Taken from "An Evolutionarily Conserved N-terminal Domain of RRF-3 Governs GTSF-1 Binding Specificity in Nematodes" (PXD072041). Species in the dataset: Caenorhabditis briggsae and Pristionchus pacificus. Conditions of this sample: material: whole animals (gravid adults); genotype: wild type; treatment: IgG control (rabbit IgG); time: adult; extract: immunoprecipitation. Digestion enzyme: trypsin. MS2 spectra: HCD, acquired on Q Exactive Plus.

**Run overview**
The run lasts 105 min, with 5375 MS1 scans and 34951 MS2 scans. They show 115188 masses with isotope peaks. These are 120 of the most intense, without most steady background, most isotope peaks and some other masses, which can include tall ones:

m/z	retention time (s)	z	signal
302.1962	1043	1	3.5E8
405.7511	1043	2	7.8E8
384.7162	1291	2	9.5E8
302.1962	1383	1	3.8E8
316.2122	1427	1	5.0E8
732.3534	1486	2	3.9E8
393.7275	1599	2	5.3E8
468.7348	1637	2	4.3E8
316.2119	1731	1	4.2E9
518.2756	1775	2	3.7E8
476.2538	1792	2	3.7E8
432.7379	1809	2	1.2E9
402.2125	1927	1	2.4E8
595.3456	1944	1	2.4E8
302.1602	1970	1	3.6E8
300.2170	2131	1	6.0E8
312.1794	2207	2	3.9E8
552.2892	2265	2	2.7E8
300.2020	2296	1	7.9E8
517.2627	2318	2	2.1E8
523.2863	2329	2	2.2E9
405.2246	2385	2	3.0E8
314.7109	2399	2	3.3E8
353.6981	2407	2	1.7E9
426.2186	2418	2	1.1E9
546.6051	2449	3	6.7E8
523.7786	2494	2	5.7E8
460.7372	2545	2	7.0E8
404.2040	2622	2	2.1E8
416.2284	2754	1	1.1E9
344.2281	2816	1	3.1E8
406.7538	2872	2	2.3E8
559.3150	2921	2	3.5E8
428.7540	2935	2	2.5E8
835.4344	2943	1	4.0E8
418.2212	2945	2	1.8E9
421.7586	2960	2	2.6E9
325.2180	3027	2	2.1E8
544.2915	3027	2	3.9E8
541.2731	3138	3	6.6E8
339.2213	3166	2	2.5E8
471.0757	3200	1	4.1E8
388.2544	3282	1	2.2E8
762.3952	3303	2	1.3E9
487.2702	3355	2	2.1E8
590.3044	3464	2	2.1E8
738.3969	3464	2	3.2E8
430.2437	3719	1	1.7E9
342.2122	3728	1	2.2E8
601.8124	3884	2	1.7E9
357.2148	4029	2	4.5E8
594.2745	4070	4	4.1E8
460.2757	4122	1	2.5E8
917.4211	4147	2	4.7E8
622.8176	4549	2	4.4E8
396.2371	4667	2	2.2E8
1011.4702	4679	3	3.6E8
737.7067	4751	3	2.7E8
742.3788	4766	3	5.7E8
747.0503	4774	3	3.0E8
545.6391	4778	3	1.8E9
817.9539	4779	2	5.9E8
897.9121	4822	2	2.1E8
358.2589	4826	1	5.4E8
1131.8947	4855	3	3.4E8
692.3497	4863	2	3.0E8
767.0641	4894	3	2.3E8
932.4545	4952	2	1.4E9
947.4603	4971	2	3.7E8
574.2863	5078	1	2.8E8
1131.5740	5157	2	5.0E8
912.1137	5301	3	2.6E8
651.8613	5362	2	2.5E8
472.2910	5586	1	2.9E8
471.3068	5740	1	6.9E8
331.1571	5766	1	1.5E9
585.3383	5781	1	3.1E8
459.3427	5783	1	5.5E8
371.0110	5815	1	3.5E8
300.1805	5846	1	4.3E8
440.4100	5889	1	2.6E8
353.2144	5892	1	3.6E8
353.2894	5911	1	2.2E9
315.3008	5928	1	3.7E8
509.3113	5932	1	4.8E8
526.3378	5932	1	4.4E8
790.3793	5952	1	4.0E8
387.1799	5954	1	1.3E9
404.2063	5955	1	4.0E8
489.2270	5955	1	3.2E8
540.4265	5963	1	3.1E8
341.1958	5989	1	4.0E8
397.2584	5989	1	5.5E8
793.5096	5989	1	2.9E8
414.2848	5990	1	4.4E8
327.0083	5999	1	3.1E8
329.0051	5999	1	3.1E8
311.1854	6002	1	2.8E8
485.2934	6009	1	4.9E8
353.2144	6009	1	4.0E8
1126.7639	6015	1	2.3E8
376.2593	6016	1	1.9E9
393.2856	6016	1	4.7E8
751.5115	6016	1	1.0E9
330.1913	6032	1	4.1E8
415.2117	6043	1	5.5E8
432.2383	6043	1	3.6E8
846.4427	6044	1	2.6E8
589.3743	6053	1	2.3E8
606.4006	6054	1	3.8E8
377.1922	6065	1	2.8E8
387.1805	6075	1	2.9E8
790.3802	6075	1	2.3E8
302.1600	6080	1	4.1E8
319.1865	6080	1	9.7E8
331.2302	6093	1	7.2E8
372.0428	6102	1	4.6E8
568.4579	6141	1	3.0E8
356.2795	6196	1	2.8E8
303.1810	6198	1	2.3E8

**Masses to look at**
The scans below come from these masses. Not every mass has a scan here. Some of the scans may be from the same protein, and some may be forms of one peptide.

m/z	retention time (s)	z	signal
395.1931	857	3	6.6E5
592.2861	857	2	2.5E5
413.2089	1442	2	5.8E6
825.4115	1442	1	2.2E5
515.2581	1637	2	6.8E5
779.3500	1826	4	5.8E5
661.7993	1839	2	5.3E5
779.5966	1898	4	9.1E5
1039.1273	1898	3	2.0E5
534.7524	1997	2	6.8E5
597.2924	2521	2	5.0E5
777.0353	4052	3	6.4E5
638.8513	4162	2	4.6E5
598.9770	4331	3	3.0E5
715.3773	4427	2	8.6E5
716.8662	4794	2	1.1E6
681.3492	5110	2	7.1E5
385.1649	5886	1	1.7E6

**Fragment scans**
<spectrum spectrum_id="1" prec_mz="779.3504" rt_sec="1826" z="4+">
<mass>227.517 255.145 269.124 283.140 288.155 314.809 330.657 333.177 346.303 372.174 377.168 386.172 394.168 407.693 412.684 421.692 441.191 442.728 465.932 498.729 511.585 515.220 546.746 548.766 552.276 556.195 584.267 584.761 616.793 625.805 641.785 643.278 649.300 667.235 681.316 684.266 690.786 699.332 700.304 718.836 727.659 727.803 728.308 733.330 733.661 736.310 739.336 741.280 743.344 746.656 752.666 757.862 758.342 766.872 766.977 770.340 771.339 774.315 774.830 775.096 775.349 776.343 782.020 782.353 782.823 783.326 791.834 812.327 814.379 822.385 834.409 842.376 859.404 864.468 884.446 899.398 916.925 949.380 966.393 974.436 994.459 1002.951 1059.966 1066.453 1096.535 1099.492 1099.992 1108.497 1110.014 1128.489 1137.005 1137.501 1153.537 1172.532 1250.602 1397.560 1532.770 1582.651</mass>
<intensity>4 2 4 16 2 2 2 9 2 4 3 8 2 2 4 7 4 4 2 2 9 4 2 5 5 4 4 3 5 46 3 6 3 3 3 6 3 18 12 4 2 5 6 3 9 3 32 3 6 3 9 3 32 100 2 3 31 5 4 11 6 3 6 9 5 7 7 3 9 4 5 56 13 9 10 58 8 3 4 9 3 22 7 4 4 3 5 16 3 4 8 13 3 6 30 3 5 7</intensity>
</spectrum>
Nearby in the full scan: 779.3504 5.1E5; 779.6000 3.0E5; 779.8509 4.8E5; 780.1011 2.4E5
Likeliest peptide: GDRGEQGAAGPNGDDGQPGQPGPDGKPGPDGEK
Probability: 99%
Runners-up: none
Source protein: a variant or close relative of Collagen (WBGene00098057, A0A2A6BE07, Pristionchus pacificus)
Fragment annotation: [(269.12, "GPN internal"), (283.14, "GQP internal"), (333.18, "y3"), (377.17, "b8-H2O(2+)"), (386.17, "b4"), (412.68, "b9-H2O(2+)"), (421.69, "b9(2+)"), (441.19, "b10-H2O(2+)"), (442.73, "y9(2+)"), (498.73, "b11(2+)"), (511.59, "y16(3+)"), (515.22, "b5"), (546.75, "b12-H2O(2+)"), (548.77, "y11(2+)"), (552.28, "PGPDGK internal"), (584.27, "b13(2+)"), (616.79, "y13-H2O(2+)"), (625.81, "y13(2+)"), (641.79, "b14(2+)"), (643.28, "b6"), (681.32, "y7-H2O"), (690.79, "b15-NH3(2+)"), (699.33, "y7"), (700.30, "b7"), (727.80, "b16(2+)"), (728.31, "b16(2+) isotope"), (739.34, "y23(3+)"), (743.34, "a8"), (757.86, "y16-H2O(2+)"), (758.34, "y24(3+)"), (766.87, "y16(2+)"), (771.34, "b8"), (775.10, "precursor-NH3(4+)"), (775.35, "precursor-NH3(4+) isotope"), (782.02, "y25(3+)"), (782.35, "y25(3+) isotope"), (782.82, "b17-H2O(2+)"), (783.33, "b17-NH3(2+)"), (791.83, "b17(2+)"), (814.38, "a9"), (822.39, "y17-NH3(2+)"), (842.38, "b9"), (859.40, "y18(2+)"), (884.45, "y9"), (899.40, "b10"), (916.93, "y19(2+)"), (974.44, "y20(2+)"), (1002.95, "y21(2+)"), (1059.97, "y22(2+)"), (1096.54, "y11"), (1099.49, "y23-H2O(2+)"), (1099.99, "y23-NH3(2+)"), (1108.50, "y23(2+)"), (1128.49, "y24-NH3(2+)"), (1137.01, "y24(2+)"), (1137.50, "y24(2+) isotope"), (1153.54, "y12"), (1172.53, "y25(2+)"), (1250.60, "y13"), (1397.56, "b15"), (1582.65, "b17")]

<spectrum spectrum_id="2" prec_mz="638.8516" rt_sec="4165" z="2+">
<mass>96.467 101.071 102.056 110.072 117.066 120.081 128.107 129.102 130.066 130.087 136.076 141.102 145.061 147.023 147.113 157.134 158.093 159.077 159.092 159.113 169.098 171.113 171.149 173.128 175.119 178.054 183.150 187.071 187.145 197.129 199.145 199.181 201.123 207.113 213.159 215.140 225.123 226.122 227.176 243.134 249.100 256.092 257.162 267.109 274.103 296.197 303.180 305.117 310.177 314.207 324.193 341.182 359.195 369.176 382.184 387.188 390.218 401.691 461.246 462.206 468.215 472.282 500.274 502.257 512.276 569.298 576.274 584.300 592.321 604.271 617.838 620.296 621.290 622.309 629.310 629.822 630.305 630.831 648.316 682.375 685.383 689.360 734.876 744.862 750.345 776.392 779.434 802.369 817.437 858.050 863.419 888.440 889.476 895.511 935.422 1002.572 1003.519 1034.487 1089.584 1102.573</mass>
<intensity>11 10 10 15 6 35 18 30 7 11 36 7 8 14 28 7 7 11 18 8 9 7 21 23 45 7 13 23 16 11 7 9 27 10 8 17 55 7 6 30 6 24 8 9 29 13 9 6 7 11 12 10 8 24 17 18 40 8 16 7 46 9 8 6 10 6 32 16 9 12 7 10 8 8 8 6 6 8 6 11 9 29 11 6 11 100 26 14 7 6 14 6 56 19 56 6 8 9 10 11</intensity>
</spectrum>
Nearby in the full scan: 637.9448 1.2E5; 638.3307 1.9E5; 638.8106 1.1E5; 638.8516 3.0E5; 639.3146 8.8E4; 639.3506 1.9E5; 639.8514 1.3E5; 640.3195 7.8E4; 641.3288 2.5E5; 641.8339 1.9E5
Likeliest peptide: [Gln->pyro-Glu]-QNRPLPQWVR
Probability: 90%
Runners-up: none
Source protein: Large ribosomal subunit protein eL39 (WBGene00094440, A0A2A6CEM6, Pristionchus pacificus)
Fragment annotation: [(101.07, "immonium Q"), (158.09, "y1-NH3"), (159.09, "immonium W"), (175.12, "y1"), (257.16, "y2-NH3"), (382.18, "b3"), (462.21, "b4-NH3"), (502.26, "b8(2+)"), (592.32, "b5"), (685.38, "y5"), (689.36, "b6"), (817.44, "b7"), (895.51, "y7"), (1003.52, "b8"), (1102.57, "b9")]

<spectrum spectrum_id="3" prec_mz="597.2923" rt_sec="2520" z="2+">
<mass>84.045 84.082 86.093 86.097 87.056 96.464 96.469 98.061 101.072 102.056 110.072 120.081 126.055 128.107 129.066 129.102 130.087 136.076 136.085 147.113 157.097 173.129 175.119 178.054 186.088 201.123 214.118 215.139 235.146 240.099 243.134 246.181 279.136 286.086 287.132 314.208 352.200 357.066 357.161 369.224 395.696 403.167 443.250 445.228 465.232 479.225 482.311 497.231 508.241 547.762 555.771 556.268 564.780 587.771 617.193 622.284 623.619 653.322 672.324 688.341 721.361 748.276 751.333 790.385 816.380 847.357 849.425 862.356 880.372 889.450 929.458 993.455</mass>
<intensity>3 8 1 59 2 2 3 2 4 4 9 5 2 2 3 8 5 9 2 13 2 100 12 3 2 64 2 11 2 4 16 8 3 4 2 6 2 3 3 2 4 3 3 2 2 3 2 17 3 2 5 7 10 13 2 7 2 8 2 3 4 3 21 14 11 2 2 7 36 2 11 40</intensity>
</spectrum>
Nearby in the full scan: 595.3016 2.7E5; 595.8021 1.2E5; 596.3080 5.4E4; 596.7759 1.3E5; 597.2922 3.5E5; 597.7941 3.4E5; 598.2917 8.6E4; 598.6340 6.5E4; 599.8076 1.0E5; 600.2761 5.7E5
Likeliest peptide: SIIEENM[Oxidation]DVK
Probability: 99%
Runners-up: none
Source protein: Dnj-2 (WBGene00284484, A0A2A6BVP4, Pristionchus pacificus)
Fragment annotation: [(84.05, "immonium E-H2O"), (84.08, "immonium K-NH3"), (86.10, "immonium L/I"), (87.06, "immonium N"), (102.06, "immonium E"), (129.10, "y1-H2O"), (130.09, "y1-NH3"), (147.11, "y1"), (173.13, "a2"), (201.12, "b2"), (215.14, "IE-CO internal"), (243.13, "IE internal"), (246.18, "y2"), (314.21, "b3"), (443.25, "b4"), (465.23, "y8-CH4SO(2+)"), (497.23, "y8(2+)"), (508.24, "y4"), (622.28, "y5"), (751.33, "y6"), (862.36, "y7-H2O"), (880.37, "y7"), (929.46, "y8-CH4SO"), (993.46, "y8")]

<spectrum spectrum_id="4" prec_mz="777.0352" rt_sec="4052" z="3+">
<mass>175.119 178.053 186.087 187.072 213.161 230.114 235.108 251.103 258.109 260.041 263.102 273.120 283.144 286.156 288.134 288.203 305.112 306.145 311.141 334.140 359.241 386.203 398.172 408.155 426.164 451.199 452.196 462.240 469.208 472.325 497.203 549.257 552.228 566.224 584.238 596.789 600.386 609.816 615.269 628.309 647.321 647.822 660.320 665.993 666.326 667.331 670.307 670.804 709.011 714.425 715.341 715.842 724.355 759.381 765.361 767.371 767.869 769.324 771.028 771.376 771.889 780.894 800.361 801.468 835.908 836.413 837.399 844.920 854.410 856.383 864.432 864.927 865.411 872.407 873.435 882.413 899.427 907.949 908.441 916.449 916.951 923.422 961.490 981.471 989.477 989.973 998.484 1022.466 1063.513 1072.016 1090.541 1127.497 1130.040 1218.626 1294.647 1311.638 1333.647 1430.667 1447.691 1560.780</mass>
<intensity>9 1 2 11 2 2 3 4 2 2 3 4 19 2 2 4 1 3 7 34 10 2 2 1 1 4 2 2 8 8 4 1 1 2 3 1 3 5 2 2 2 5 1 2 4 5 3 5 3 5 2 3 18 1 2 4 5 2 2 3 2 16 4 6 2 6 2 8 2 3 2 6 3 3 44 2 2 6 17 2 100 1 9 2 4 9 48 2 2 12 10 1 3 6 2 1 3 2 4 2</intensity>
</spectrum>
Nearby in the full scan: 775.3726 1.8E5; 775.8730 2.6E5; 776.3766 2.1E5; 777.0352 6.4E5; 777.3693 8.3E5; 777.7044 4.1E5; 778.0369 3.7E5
Likeliest peptide: ADFYSGQINDKEC[Carbamidomethyl]SNQIALR
Probability: 99%
Runners-up: none
Source protein: Golgi apparatus protein 1 (WBGene00092438, A0A8R1U4X7, Pristionchus pacificus)
Fragment annotation: [(175.12, "y1"), (186.09, "GQ internal"), (187.07, "b2"), (235.11, "DF-CO internal"), (251.10, "YS internal"), (263.10, "DF internal"), (273.12, "SGQ internal"), (283.14, "FY-CO internal"), (288.20, "y2"), (306.15, "a3"), (311.14, "FY internal"), (334.14, "b3"), (359.24, "y3"), (386.20, "SGQI internal"), (398.17, "FYS internal"), (426.16, "DFY internal"), (469.21, "a4"), (472.33, "y4"), (497.20, "b4"), (566.22, "b5-H2O"), (584.24, "b5"), (600.39, "y5"), (609.82, "y10(2+)"), (665.99, "y17(3+)"), (666.33, "y17(3+) isotope"), (667.33, "y11(2+)"), (714.43, "y6"), (715.34, "y12-H2O(2+)"), (715.84, "y12-NH3(2+)"), (724.36, "y12(2+)"), (769.32, "b7"), (771.03, "precursor-H2O(3+)"), (771.89, "y13-H2O(2+)"), (780.89, "y13(2+)"), (836.41, "y14-NH3(2+)"), (844.92, "y14(2+)"), (864.43, "y15-H2O(2+)"), (864.93, "y15-NH3(2+)"), (873.44, "y15(2+)"), (907.95, "y16-H2O(2+)"), (908.44, "y16-NH3(2+)"), (916.95, "y16(2+)"), (961.49, "y8"), (989.48, "y17-H2O(2+)"), (989.97, "y17-NH3(2+)"), (998.48, "y17(2+)"), (1063.51, "y18-NH3(2+)"), (1072.02, "y18(2+)"), (1090.54, "y9"), (1218.63, "y10"), (1333.65, "y11"), (1430.67, "y12-NH3"), (1447.69, "y12"), (1560.78, "y13")]

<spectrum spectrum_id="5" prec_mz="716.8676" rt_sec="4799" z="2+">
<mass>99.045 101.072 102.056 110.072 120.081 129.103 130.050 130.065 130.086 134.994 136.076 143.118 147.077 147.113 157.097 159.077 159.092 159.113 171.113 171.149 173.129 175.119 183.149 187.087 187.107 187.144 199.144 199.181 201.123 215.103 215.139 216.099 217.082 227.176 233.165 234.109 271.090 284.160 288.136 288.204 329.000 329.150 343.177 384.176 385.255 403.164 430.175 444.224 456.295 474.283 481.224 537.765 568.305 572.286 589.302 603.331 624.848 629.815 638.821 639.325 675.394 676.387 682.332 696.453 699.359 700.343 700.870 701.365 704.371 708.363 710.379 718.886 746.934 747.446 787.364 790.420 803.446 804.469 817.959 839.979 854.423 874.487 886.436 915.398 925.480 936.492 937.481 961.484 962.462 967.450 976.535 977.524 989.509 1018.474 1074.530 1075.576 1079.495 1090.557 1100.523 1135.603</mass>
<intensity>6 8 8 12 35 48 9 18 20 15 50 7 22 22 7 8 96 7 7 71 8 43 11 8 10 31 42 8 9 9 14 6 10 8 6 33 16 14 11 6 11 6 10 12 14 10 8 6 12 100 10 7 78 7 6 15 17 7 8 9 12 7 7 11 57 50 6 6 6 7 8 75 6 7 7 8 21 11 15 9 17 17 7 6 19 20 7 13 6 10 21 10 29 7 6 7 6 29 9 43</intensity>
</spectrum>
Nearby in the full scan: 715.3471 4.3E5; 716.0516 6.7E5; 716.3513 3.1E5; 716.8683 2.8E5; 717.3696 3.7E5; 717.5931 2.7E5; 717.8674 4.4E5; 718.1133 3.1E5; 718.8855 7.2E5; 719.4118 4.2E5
Likeliest peptide: GVWTDASLM[Oxidation]APLR
Probability: 99%
Runners-up: none
Source protein: Collagen (WBGene00098057, A0A2A6BE07, Pristionchus pacificus)
Fragment annotation: [(129.10, "a2"), (157.10, "b2"), (159.09, "immonium W"), (175.12, "y1"), (288.20, "y2"), (343.18, "b3"), (385.26, "y3"), (403.16, "WTD internal"), (444.22, "b4"), (456.30, "y4"), (603.33, "y5"), (629.82, "y11-H2O(2+)"), (638.82, "y11(2+)"), (639.33, "y11(2+) isotope"), (803.45, "y7"), (874.49, "y8"), (989.51, "y9"), (1090.56, "y10")]

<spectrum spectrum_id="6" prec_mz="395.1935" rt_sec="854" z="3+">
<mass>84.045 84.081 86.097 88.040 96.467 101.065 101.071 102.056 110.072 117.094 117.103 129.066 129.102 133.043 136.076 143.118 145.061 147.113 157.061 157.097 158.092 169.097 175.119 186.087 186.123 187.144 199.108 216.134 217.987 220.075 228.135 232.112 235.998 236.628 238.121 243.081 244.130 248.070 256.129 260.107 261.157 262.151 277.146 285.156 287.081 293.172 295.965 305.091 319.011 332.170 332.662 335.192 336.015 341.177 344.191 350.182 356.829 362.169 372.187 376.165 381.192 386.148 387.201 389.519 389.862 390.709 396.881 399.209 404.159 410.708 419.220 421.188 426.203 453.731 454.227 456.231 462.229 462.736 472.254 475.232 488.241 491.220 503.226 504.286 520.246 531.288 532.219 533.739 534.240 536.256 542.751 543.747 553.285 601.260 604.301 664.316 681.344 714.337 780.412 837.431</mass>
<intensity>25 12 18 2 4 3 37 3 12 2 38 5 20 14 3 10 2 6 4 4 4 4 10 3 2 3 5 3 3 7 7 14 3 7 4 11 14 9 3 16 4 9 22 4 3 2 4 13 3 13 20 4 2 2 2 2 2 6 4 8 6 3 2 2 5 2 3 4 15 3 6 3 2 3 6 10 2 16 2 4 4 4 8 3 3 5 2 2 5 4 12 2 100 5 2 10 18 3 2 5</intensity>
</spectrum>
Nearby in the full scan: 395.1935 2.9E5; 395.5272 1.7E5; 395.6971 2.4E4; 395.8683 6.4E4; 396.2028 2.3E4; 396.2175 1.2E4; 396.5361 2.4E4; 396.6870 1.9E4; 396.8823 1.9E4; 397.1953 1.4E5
Likeliest peptide: VC[Carbamidomethyl]SGVQPGHSR
Probability: 99%
Runners-up: none
Source protein: Golgi apparatus protein 1 (WBGene00092438, A0A8R1U4X7, Pristionchus pacificus)
Fragment annotation: [(84.05, "immonium Q-NH3"), (101.07, "immonium Q"), (110.07, "immonium H"), (129.10, "GV-CO internal"), (133.04, "immonium C(cam)"), (145.06, "SG internal"), (157.10, "GV internal"), (158.09, "y1-NH3"), (175.12, "y1"), (220.08, "C[Carbamidomethyl]S-CO internal"), (228.14, "VQ internal"), (232.11, "a2"), (244.13, "SGV internal"), (248.07, "C[Carbamidomethyl]S internal"), (260.11, "b2"), (262.15, "y2"), (277.15, "y5(2+)"), (285.16, "GVQ internal"), (287.08, "C[Carbamidomethyl]SG-H2O internal"), (305.09, "C[Carbamidomethyl]SG internal"), (332.17, "y6-H2O(2+)"), (332.66, "y6-NH3(2+)"), (341.18, "y6(2+)"), (362.17, "y10(3+)"), (372.19, "SGVQ internal"), (376.17, "a4"), (386.15, "b4-H2O"), (389.52, "precursor-NH3(3+)"), (390.71, "y7(2+)"), (399.21, "y3"), (404.16, "b4"), (410.71, "y8-NH3(2+)"), (419.22, "y8(2+)"), (453.73, "y9-H2O(2+)"), (454.23, "y9-NH3(2+)"), (456.23, "y4"), (462.74, "y9(2+)"), (475.23, "a5"), (503.23, "b5"), (534.24, "y10-NH3(2+)"), (536.26, "y5-NH3"), (542.75, "y10(2+)"), (553.29, "y5"), (664.32, "y6-NH3"), (681.34, "y6"), (780.41, "y7"), (837.43, "y8")]

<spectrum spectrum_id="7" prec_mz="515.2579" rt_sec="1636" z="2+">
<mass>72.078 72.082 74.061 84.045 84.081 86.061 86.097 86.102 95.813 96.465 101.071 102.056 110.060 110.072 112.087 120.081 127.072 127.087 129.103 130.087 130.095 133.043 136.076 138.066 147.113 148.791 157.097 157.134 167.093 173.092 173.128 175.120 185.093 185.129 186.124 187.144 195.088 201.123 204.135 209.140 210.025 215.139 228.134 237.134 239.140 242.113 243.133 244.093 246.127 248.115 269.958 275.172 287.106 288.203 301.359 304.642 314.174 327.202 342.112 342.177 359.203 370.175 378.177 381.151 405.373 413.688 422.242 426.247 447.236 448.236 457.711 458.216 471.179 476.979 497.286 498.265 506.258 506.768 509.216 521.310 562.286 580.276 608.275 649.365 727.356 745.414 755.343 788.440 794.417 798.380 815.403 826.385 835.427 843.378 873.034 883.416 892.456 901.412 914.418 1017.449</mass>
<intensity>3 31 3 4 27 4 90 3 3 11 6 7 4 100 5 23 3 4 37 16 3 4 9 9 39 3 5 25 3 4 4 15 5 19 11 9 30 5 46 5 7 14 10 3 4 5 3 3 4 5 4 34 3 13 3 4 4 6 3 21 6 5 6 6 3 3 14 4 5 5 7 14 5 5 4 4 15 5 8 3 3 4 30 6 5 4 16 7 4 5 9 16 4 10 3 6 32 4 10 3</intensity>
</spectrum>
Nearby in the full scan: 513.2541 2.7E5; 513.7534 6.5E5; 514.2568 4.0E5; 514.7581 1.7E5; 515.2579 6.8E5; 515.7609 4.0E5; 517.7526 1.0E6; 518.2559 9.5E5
Likeliest peptide: HGADQVFAGK
Probability: 99%
Runners-up: none
Source protein: Isw-1 (WBGene00091813, A0A2A6BPT7, Pristionchus pacificus)
Fragment annotation: [(72.08, "immonium V"), (84.05, "immonium Q-NH3"), (84.08, "immonium K-NH3"), (101.07, "immonium Q"), (110.07, "immonium H"), (120.08, "immonium F"), (129.10, "y1-H2O"), (130.09, "y1-NH3"), (147.11, "y1"), (167.09, "a2"), (186.12, "y2-H2O"), (195.09, "b2"), (204.14, "y2"), (228.13, "QV internal"), (244.09, "DQ internal"), (248.12, "b3-H2O"), (275.17, "y3"), (304.64, "b6(2+)"), (378.18, "b7(2+)"), (381.15, "b4"), (413.69, "b8(2+)"), (422.24, "y4"), (506.26, "precursor-H2O(2+)"), (509.22, "b5"), (521.31, "y5"), (608.28, "b6"), (649.37, "y6"), (727.36, "a7"), (755.34, "b7"), (826.39, "b8"), (835.43, "y8"), (883.42, "b9"), (892.46, "y9")]

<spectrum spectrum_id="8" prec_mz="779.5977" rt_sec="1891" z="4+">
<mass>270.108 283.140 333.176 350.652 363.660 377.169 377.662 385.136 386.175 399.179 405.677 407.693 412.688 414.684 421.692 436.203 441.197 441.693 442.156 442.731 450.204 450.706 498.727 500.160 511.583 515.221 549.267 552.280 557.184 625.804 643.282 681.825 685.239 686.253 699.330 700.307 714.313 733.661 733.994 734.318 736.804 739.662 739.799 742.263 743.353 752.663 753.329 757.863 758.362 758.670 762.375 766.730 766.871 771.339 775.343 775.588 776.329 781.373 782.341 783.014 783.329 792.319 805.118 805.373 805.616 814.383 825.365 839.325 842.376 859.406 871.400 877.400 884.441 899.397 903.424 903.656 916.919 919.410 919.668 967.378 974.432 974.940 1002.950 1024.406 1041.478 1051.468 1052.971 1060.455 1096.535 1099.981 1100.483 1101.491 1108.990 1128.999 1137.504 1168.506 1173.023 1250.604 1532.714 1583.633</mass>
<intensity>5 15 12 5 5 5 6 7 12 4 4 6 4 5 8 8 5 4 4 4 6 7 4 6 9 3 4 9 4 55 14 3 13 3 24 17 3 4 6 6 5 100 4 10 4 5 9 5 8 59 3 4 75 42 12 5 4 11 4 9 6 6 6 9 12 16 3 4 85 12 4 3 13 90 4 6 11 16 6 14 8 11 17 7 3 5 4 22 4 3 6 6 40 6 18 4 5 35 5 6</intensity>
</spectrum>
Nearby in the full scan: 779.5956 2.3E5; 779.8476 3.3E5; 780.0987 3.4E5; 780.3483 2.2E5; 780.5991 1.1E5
Relative to scan 1, the neutral mass is about 0.99 Da heavier. Shared peaks include that scan's y13, y13(2+), y16(2+), y16(3+), y18(2+), y19(2+), y20(2+) and y21(2+). Moved by the same mass, divided by the ion's charge: scan 1's b17 to 1583.63, b17(2+) to 792.32, y22(2+) to 1060.46, y23(2+) to 1108.99, y23(3+) to 739.66.
Likeliest peptide: GDRGEQGAAGPN[Deamidated]GDDGQPGQPGPDGKPGPDGEK
Probability: 98%
Runners-up: none
Source protein: a variant or close relative of Collagen (WBGene00098057, A0A2A6BE07, Pristionchus pacificus)
Fragment annotation: [(270.11, "GPN[Deamidated] internal"), (283.14, "GQP internal"), (333.18, "y3"), (350.65, "b7(2+)"), (377.17, "b8-H2O(2+)"), (377.66, "b8-NH3(2+)"), (385.14, "PN[Deamidated]GD internal"), (386.18, "b4"), (412.69, "b9-H2O(2+)"), (421.69, "b9(2+)"), (441.20, "b10-H2O(2+)"), (441.69, "b10-NH3(2+)"), (442.73, "y9(2+)"), (450.20, "b10(2+)"), (450.71, "b10(2+) isotope"), (498.73, "b11(2+)"), (500.16, "PN[Deamidated]GDD internal"), (511.58, "y16(3+)"), (515.22, "b5"), (552.28, "PGPDGK internal"), (557.18, "PN[Deamidated]GDDG internal"), (625.80, "y13(2+)"), (643.28, "b6"), (699.33, "y7"), (700.31, "b7"), (739.66, "y23(3+)"), (753.33, "b8-H2O"), (757.86, "y16-H2O(2+)"), (758.36, "y16-NH3(2+)"), (758.67, "y24(3+)"), (766.87, "y16(2+)"), (771.34, "b8"), (775.34, "precursor-NH3(4+)"), (775.59, "precursor-NH3(4+) isotope"), (782.34, "y25(3+)"), (792.32, "b17(2+)"), (814.38, "a9"), (842.38, "b9"), (859.41, "y18(2+)"), (871.40, "a10"), (884.44, "y9"), (899.40, "b10"), (916.92, "y19(2+)"), (974.43, "y20(2+)"), (974.94, "y20(2+) isotope"), (1002.95, "y21(2+)"), (1051.47, "y22-H2O(2+)"), (1060.46, "y22(2+)"), (1096.54, "y11"), (1099.98, "y23-H2O(2+)"), (1100.48, "y23-NH3(2+)"), (1108.99, "y23(2+)"), (1129.00, "y24-NH3(2+)"), (1137.50, "y24(2+)"), (1168.51, "b13"), (1173.02, "y25(2+)"), (1250.60, "y13"), (1532.71, "y16"), (1583.63, "b17")]

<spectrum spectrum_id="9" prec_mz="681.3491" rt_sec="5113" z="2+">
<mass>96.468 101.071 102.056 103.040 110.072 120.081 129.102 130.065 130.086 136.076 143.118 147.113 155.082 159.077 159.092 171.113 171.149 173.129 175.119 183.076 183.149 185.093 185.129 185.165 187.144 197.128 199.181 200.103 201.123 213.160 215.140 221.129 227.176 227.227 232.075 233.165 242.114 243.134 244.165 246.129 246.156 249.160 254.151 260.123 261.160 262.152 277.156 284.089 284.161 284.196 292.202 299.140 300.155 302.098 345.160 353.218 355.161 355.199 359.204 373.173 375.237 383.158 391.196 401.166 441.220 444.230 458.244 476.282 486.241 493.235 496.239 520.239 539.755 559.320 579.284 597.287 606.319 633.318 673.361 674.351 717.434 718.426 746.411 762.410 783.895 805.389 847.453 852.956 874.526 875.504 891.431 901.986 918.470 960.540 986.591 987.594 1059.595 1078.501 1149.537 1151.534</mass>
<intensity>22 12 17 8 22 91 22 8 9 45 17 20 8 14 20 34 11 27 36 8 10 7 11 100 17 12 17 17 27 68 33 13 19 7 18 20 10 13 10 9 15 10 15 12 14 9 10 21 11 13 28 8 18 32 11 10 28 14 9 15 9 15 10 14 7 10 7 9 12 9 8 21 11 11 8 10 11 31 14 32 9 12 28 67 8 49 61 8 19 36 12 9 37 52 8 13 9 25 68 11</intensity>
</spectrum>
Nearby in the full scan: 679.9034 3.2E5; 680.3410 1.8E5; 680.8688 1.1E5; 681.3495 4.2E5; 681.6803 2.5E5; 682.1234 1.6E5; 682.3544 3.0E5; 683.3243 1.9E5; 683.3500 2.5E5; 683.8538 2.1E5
Likeliest peptide: VIAC[Carbamidomethyl]LMDALEAR
Probability: 99%
Runners-up: none
Source protein: Golgi apparatus protein 1 (WBGene00092438, A0A8R1U4X7, Pristionchus pacificus)
Fragment annotation: [(102.06, "immonium E"), (175.12, "y1"), (185.17, "a2"), (213.16, "b2"), (246.16, "y2"), (284.20, "b3"), (300.16, "DAL internal"), (345.16, "IAC[Carbamidomethyl] internal"), (444.23, "b4"), (458.24, "IAC[Carbamidomethyl]L internal"), (539.76, "y9(2+)"), (559.32, "y5"), (674.35, "y6"), (805.39, "y7"), (918.47, "y8"), (1078.50, "y9"), (1149.54, "y10")]

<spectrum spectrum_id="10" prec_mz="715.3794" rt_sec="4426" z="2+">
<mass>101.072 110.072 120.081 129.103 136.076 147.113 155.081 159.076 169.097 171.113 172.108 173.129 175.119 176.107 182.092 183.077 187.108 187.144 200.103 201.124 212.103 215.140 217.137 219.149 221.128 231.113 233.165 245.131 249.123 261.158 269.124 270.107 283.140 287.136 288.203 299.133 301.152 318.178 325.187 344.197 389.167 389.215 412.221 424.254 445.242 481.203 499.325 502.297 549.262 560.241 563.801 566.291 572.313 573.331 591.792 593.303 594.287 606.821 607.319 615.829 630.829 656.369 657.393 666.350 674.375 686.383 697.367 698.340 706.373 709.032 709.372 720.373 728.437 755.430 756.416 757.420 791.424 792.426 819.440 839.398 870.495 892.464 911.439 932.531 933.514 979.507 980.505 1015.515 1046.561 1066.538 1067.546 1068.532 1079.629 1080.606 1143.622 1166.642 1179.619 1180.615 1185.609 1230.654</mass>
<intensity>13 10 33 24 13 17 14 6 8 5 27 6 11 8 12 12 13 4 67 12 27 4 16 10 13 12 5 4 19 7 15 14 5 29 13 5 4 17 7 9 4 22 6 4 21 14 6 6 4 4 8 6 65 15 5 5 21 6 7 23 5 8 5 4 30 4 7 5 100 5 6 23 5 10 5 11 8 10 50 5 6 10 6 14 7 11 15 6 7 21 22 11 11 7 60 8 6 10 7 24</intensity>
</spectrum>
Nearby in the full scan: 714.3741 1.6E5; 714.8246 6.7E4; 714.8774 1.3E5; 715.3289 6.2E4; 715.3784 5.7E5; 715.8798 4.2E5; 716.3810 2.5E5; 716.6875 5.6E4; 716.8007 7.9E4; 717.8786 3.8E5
Likeliest peptide: QASPNIVM[Oxidation]ALAGNK
Probability: 99%
Runners-up: none
Source protein: small monomeric GTPase (L3Y34_014023, A0AAE9IWY5, Caenorhabditis briggsae)
Fragment annotation: [(101.07, "a1"), (129.10, "y1-H2O"), (147.11, "y1"), (159.08, "AS internal"), (172.11, "a2"), (182.09, "b2-H2O"), (183.08, "b2-NH3"), (200.10, "b2"), (212.10, "PN internal"), (261.16, "y2"), (269.12, "b3-H2O"), (270.11, "b3-NH3"), (287.14, "b3"), (299.13, "SPN internal"), (301.15, "y3-NH3"), (318.18, "y3"), (325.19, "PNI internal"), (389.22, "y4"), (412.22, "SPNI internal"), (424.25, "PNIV internal"), (481.20, "b5-NH3"), (502.30, "y5"), (563.80, "y11-NH3(2+)"), (572.31, "y11(2+)"), (573.33, "y6"), (593.30, "b6-H2O"), (594.29, "b6-NH3"), (606.82, "y12-H2O(2+)"), (607.32, "y12-NH3(2+)"), (615.83, "y12(2+)"), (656.37, "y7-CH4SO"), (706.37, "precursor-H2O(2+)"), (720.37, "y7"), (819.44, "y8"), (932.53, "y9"), (1046.56, "y10"), (1079.63, "y11-CH4SO"), (1143.62, "y11"), (1230.65, "y12")]

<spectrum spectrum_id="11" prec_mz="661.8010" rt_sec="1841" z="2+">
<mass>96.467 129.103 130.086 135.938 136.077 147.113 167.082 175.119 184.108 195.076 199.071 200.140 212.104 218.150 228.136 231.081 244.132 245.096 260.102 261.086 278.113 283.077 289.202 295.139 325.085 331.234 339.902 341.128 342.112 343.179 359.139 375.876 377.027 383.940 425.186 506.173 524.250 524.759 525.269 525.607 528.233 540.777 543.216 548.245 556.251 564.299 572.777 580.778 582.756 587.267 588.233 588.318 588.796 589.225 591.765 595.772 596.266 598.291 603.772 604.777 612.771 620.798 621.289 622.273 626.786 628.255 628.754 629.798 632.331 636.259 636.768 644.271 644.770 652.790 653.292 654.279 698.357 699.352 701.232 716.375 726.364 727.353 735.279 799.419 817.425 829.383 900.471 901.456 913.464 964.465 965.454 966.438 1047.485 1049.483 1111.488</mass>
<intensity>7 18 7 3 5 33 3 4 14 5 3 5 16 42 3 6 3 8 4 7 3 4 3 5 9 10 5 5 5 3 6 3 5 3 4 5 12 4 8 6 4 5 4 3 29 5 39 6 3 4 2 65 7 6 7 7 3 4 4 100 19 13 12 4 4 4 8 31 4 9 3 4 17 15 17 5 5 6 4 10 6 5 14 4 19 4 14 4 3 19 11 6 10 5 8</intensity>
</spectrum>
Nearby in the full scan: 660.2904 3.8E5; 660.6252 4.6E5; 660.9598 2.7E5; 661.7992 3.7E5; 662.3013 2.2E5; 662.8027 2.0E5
Likeliest peptide: NPM[Oxidation]M[Oxidation]TQPC[Carbamidomethyl]IAK
Probability: 99%
Runners-up: none
Source protein: Golgi apparatus protein 1 (WBGene00092438, A0A8R1U4X7, Pristionchus pacificus)
Fragment annotation: [(129.10, "y1-H2O"), (130.09, "y1-NH3"), (147.11, "y1"), (184.11, "a2"), (195.08, "b2-NH3"), (200.14, "y2-H2O"), (212.10, "b2"), (218.15, "y2"), (245.10, "PM[Oxidation] internal"), (295.14, "b3-CH4SO"), (331.23, "y3"), (341.13, "b3-H2O"), (342.11, "b3-NH3"), (359.14, "b3"), (506.17, "b4"), (524.25, "y9-CH4SO(2+)"), (556.25, "y9(2+)"), (572.78, "y10-CH4SO(2+)"), (588.32, "y5"), (595.77, "y10-H2O(2+)"), (596.27, "y10-NH3(2+)"), (604.78, "y10(2+)"), (629.80, "precursor-CH4SO(2+)"), (652.79, "precursor-H2O(2+)"), (653.29, "precursor-NH3(2+)"), (699.35, "y6-NH3"), (716.38, "y6"), (735.28, "b6"), (799.42, "y7-H2O"), (817.43, "y7"), (964.47, "y8"), (1111.49, "y9")]

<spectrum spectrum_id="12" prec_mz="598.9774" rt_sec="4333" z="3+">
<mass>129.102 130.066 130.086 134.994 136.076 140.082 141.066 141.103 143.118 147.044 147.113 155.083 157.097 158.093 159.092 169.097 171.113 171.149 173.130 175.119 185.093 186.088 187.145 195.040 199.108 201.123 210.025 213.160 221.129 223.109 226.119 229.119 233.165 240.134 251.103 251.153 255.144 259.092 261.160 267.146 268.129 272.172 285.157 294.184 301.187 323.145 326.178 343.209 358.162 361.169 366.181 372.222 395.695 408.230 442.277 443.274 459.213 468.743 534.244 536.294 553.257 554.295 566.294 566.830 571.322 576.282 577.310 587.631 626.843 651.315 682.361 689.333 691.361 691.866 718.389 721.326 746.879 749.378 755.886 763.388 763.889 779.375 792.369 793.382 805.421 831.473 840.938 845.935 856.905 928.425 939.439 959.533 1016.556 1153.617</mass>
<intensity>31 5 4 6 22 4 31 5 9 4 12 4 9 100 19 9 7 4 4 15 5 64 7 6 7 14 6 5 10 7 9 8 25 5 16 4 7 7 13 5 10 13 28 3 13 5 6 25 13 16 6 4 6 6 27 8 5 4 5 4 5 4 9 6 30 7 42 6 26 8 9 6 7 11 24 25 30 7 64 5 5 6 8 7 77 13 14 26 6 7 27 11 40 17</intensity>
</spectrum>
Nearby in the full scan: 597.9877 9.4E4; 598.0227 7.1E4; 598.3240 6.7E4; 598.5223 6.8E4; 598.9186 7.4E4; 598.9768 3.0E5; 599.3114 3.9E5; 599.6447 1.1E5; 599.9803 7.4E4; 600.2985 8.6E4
Likeliest peptide: NAVEEVHGQLFEVAPR
Probability: 99%
Runners-up: none
Source protein: Mitogen-activated protein kinase (WBGene00204756, A0A2A6BBK8, Pristionchus pacificus)
Fragment annotation: [(141.10, "AP-CO internal"), (143.12, "AV-CO internal"), (158.09, "a2"), (169.10, "AP internal"), (171.11, "AV internal"), (175.12, "y1"), (186.09, "b2"), (201.12, "VE-CO internal"), (229.12, "VE internal"), (233.17, "LF-CO internal"), (255.14, "y2-NH3"), (259.09, "EE internal"), (261.16, "LF internal"), (267.15, "b3-H2O"), (268.13, "b3-NH3"), (272.17, "y2"), (285.16, "b3"), (323.15, "HGQ internal"), (343.21, "y3"), (358.16, "VEE internal"), (366.18, "EVH internal"), (442.28, "y4"), (554.30, "y5-NH3"), (571.32, "y5"), (577.31, "y10(2+)"), (626.84, "y11(2+)"), (682.36, "y12-H2O(2+)"), (691.36, "y12(2+)"), (691.87, "y12(2+) isotope"), (718.39, "y6"), (746.88, "y13-H2O(2+)"), (755.89, "y13(2+)"), (779.38, "b7"), (805.42, "y14(2+)"), (831.47, "y7"), (840.94, "y15(2+)"), (959.53, "y8"), (1016.56, "y9"), (1153.62, "y10")]

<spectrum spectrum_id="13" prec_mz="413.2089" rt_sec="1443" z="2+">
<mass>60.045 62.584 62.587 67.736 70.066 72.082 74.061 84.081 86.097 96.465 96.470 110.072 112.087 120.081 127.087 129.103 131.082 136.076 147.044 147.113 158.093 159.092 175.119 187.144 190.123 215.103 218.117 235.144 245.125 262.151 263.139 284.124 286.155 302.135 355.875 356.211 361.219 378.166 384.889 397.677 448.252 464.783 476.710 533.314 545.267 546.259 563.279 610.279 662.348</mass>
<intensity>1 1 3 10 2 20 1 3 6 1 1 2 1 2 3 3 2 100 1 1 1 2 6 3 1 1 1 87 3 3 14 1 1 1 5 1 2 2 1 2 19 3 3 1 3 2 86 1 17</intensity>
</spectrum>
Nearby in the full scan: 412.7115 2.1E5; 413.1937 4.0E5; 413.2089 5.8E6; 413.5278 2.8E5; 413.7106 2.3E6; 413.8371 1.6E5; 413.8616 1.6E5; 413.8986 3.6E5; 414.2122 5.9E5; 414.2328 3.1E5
Likeliest peptide: YVDSVSR
Probability: 99%
Runners-up: none
Source protein: Collagen (WBGene00098057, A0A2A6BE07, Pristionchus pacificus)
Fragment annotation: [(60.05, "immonium S"), (72.08, "immonium V"), (112.09, "immonium R-NH3"), (136.08, "immonium Y"), (158.09, "y1-NH3"), (175.12, "y1"), (215.10, "VD internal"), (235.14, "a2"), (262.15, "y2"), (263.14, "b2"), (284.12, "VDS-H2O internal"), (302.14, "VDS internal"), (361.22, "y3"), (378.17, "b3"), (448.25, "y4"), (545.27, "y5-H2O"), (546.26, "b5-H2O"), (563.28, "y5"), (662.35, "y6")]

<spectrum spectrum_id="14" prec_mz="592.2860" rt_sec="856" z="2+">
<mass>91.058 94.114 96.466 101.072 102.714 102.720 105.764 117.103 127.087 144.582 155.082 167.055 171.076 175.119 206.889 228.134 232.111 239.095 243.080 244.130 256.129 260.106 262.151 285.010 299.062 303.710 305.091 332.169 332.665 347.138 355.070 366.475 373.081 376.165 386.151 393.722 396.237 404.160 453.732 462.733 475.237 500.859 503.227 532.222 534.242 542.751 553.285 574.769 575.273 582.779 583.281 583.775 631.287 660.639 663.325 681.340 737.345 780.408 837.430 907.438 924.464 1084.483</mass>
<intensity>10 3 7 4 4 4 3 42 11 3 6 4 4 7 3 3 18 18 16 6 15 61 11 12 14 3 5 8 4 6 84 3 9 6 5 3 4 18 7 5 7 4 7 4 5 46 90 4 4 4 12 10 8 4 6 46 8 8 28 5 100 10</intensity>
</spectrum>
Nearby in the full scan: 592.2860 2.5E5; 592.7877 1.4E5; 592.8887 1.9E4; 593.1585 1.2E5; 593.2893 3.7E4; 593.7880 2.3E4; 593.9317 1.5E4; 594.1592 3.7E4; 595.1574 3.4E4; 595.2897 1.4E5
Same neutral mass as scan 6, in a different charge state and at about the same time. Shared peaks include scan 6's y1, y2, y5, y6, y7, y8, y9(2+) and y10(2+).
Likeliest peptide: VC[Carbamidomethyl]SGVQPGHSR
Probability: 99%
Runners-up: none
Source protein: Golgi apparatus protein 1 (WBGene00092438, A0A8R1U4X7, Pristionchus pacificus)
Fragment annotation: [(101.07, "immonium Q"), (127.09, "PG-CO internal"), (155.08, "PG internal"), (175.12, "y1"), (228.13, "VQ internal"), (232.11, "a2"), (244.13, "SGV internal"), (260.11, "b2"), (262.15, "y2"), (305.09, "C[Carbamidomethyl]SG internal"), (332.17, "y6-H2O(2+)"), (332.67, "y6-NH3(2+)"), (347.14, "b3"), (376.17, "a4"), (386.15, "b4-H2O"), (404.16, "b4"), (453.73, "y9-H2O(2+)"), (462.73, "y9(2+)"), (475.24, "a5"), (503.23, "b5"), (534.24, "y10-NH3(2+)"), (542.75, "y10(2+)"), (553.29, "y5"), (583.28, "precursor-H2O(2+)"), (583.78, "precursor-NH3(2+)"), (631.29, "b6"), (663.33, "y6-H2O"), (681.34, "y6"), (780.41, "y7"), (837.43, "y8"), (907.44, "y9-NH3"), (924.46, "y9"), (1084.48, "y10")]

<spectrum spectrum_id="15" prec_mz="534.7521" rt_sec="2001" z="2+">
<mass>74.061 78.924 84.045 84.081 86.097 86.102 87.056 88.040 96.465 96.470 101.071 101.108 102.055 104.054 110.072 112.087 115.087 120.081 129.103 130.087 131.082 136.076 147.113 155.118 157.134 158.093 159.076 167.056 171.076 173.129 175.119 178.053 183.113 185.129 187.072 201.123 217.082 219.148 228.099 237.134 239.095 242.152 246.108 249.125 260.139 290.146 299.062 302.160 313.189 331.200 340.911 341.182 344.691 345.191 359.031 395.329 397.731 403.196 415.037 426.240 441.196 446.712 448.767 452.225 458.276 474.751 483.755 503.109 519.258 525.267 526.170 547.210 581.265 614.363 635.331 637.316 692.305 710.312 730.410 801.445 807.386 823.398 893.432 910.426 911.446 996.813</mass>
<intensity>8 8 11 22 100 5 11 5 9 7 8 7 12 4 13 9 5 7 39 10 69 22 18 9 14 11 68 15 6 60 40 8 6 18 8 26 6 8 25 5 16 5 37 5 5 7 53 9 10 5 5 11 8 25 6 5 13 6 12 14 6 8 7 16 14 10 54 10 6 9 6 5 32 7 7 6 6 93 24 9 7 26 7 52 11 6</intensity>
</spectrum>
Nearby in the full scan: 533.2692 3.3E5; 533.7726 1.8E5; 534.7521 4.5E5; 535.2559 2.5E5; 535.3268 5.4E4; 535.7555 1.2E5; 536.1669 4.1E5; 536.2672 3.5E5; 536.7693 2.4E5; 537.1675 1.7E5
Likeliest peptide: SASIEEYNR
Probability: 99%
Runners-up: none
Source protein: Isw-1 (WBGene00091813, A0A2A6BPT7, Pristionchus pacificus)
Fragment annotation: [(84.05, "immonium E-H2O"), (86.10, "immonium L/I"), (87.06, "immonium N"), (102.06, "immonium E"), (112.09, "immonium R-NH3"), (131.08, "a2"), (136.08, "immonium Y"), (158.09, "y1-NH3"), (159.08, "b2"), (173.13, "SI-CO internal"), (175.12, "y1"), (183.11, "SI-H2O internal"), (201.12, "SI internal"), (228.10, "b3-H2O"), (246.11, "b3"), (341.18, "b4-H2O"), (403.20, "y6-H2O(2+)"), (446.71, "y7-H2O(2+)"), (452.23, "y3"), (581.27, "y4"), (692.31, "y5-H2O"), (710.31, "y5"), (823.40, "y6"), (910.43, "y7")]

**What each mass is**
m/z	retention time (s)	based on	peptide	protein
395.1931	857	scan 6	VC[Carbamidomethyl]SGVQPGHSR	Golgi apparatus protein 1 (A0A8R1U4X7)
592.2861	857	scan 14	VC[Carbamidomethyl]SGVQPGHSR	Golgi apparatus protein 1 (A0A8R1U4X7)
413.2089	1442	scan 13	YVDSVSR	Collagen (A0A2A6BE07)
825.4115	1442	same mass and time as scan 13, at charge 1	YVDSVSR	Collagen (A0A2A6BE07)
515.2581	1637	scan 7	HGADQVFAGK	Isw-1 (A0A2A6BPT7)
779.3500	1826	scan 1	GDRGEQGAAGPNGDDGQPGQPGPDGKPGPDGEK	a variant or close relative of Collagen (A0A2A6BE07)
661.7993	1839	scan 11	NPM[Oxidation]M[Oxidation]TQPC[Carbamidomethyl]IAK	Golgi apparatus protein 1 (A0A8R1U4X7)
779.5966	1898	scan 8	GDRGEQGAAGPN[Deamidated]GDDGQPGQPGPDGKPGPDGEK	a variant or close relative of Collagen (A0A2A6BE07)
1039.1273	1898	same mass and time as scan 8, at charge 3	GDRGEQGAAGPN[Deamidated]GDDGQPGQPGPDGKPGPDGEK	a variant or close relative of Collagen (A0A2A6BE07)
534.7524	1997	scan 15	SASIEEYNR	Isw-1 (A0A2A6BPT7)
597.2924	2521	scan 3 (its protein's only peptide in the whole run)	SIIEENM[Oxidation]DVK	Dnj-2 (A0A2A6BVP4) (rests on one peptide)
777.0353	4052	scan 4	ADFYSGQINDKEC[Carbamidomethyl]SNQIALR	Golgi apparatus protein 1 (A0A8R1U4X7)
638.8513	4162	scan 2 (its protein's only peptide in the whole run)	[Gln->pyro-Glu]-QNRPLPQWVR	Large ribosomal subunit protein eL39 (A0A2A6CEM6) (rests on one peptide)
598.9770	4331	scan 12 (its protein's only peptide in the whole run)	NAVEEVHGQLFEVAPR	Mitogen-activated protein kinase (A0A2A6BBK8) (rests on one peptide)
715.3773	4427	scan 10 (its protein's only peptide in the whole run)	QASPNIVM[Oxidation]ALAGNK	small monomeric GTPase (A0AAE9IWY5) (rests on one peptide)
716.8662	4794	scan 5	GVWTDASLM[Oxidation]APLR	Collagen (A0A2A6BE07)
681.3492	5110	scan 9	VIAC[Carbamidomethyl]LMDALEAR	Golgi apparatus protein 1 (A0A8R1U4X7)
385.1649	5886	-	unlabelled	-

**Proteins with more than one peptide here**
- Scans 1, 5, 8 and 13: 3 peptides of Collagen (WBGene00098057, A0A2A6BE07, Pristionchus pacificus) or of its close relatives.
- Scans 4, 6, 9, 11 and 14: 4 peptides of Golgi apparatus protein 1 (WBGene00092438, A0A8R1U4X7, Pristionchus pacificus). These scans cover residues 1085-1104 and 1129-1162 of its 1233 residues.
- Scans 7 and 15: 2 peptides of Isw-1 (WBGene00091813, A0A2A6BPT7, Pristionchus pacificus). These scans cover residues 1888-1896 and 2004-2013 of its 2425 residues.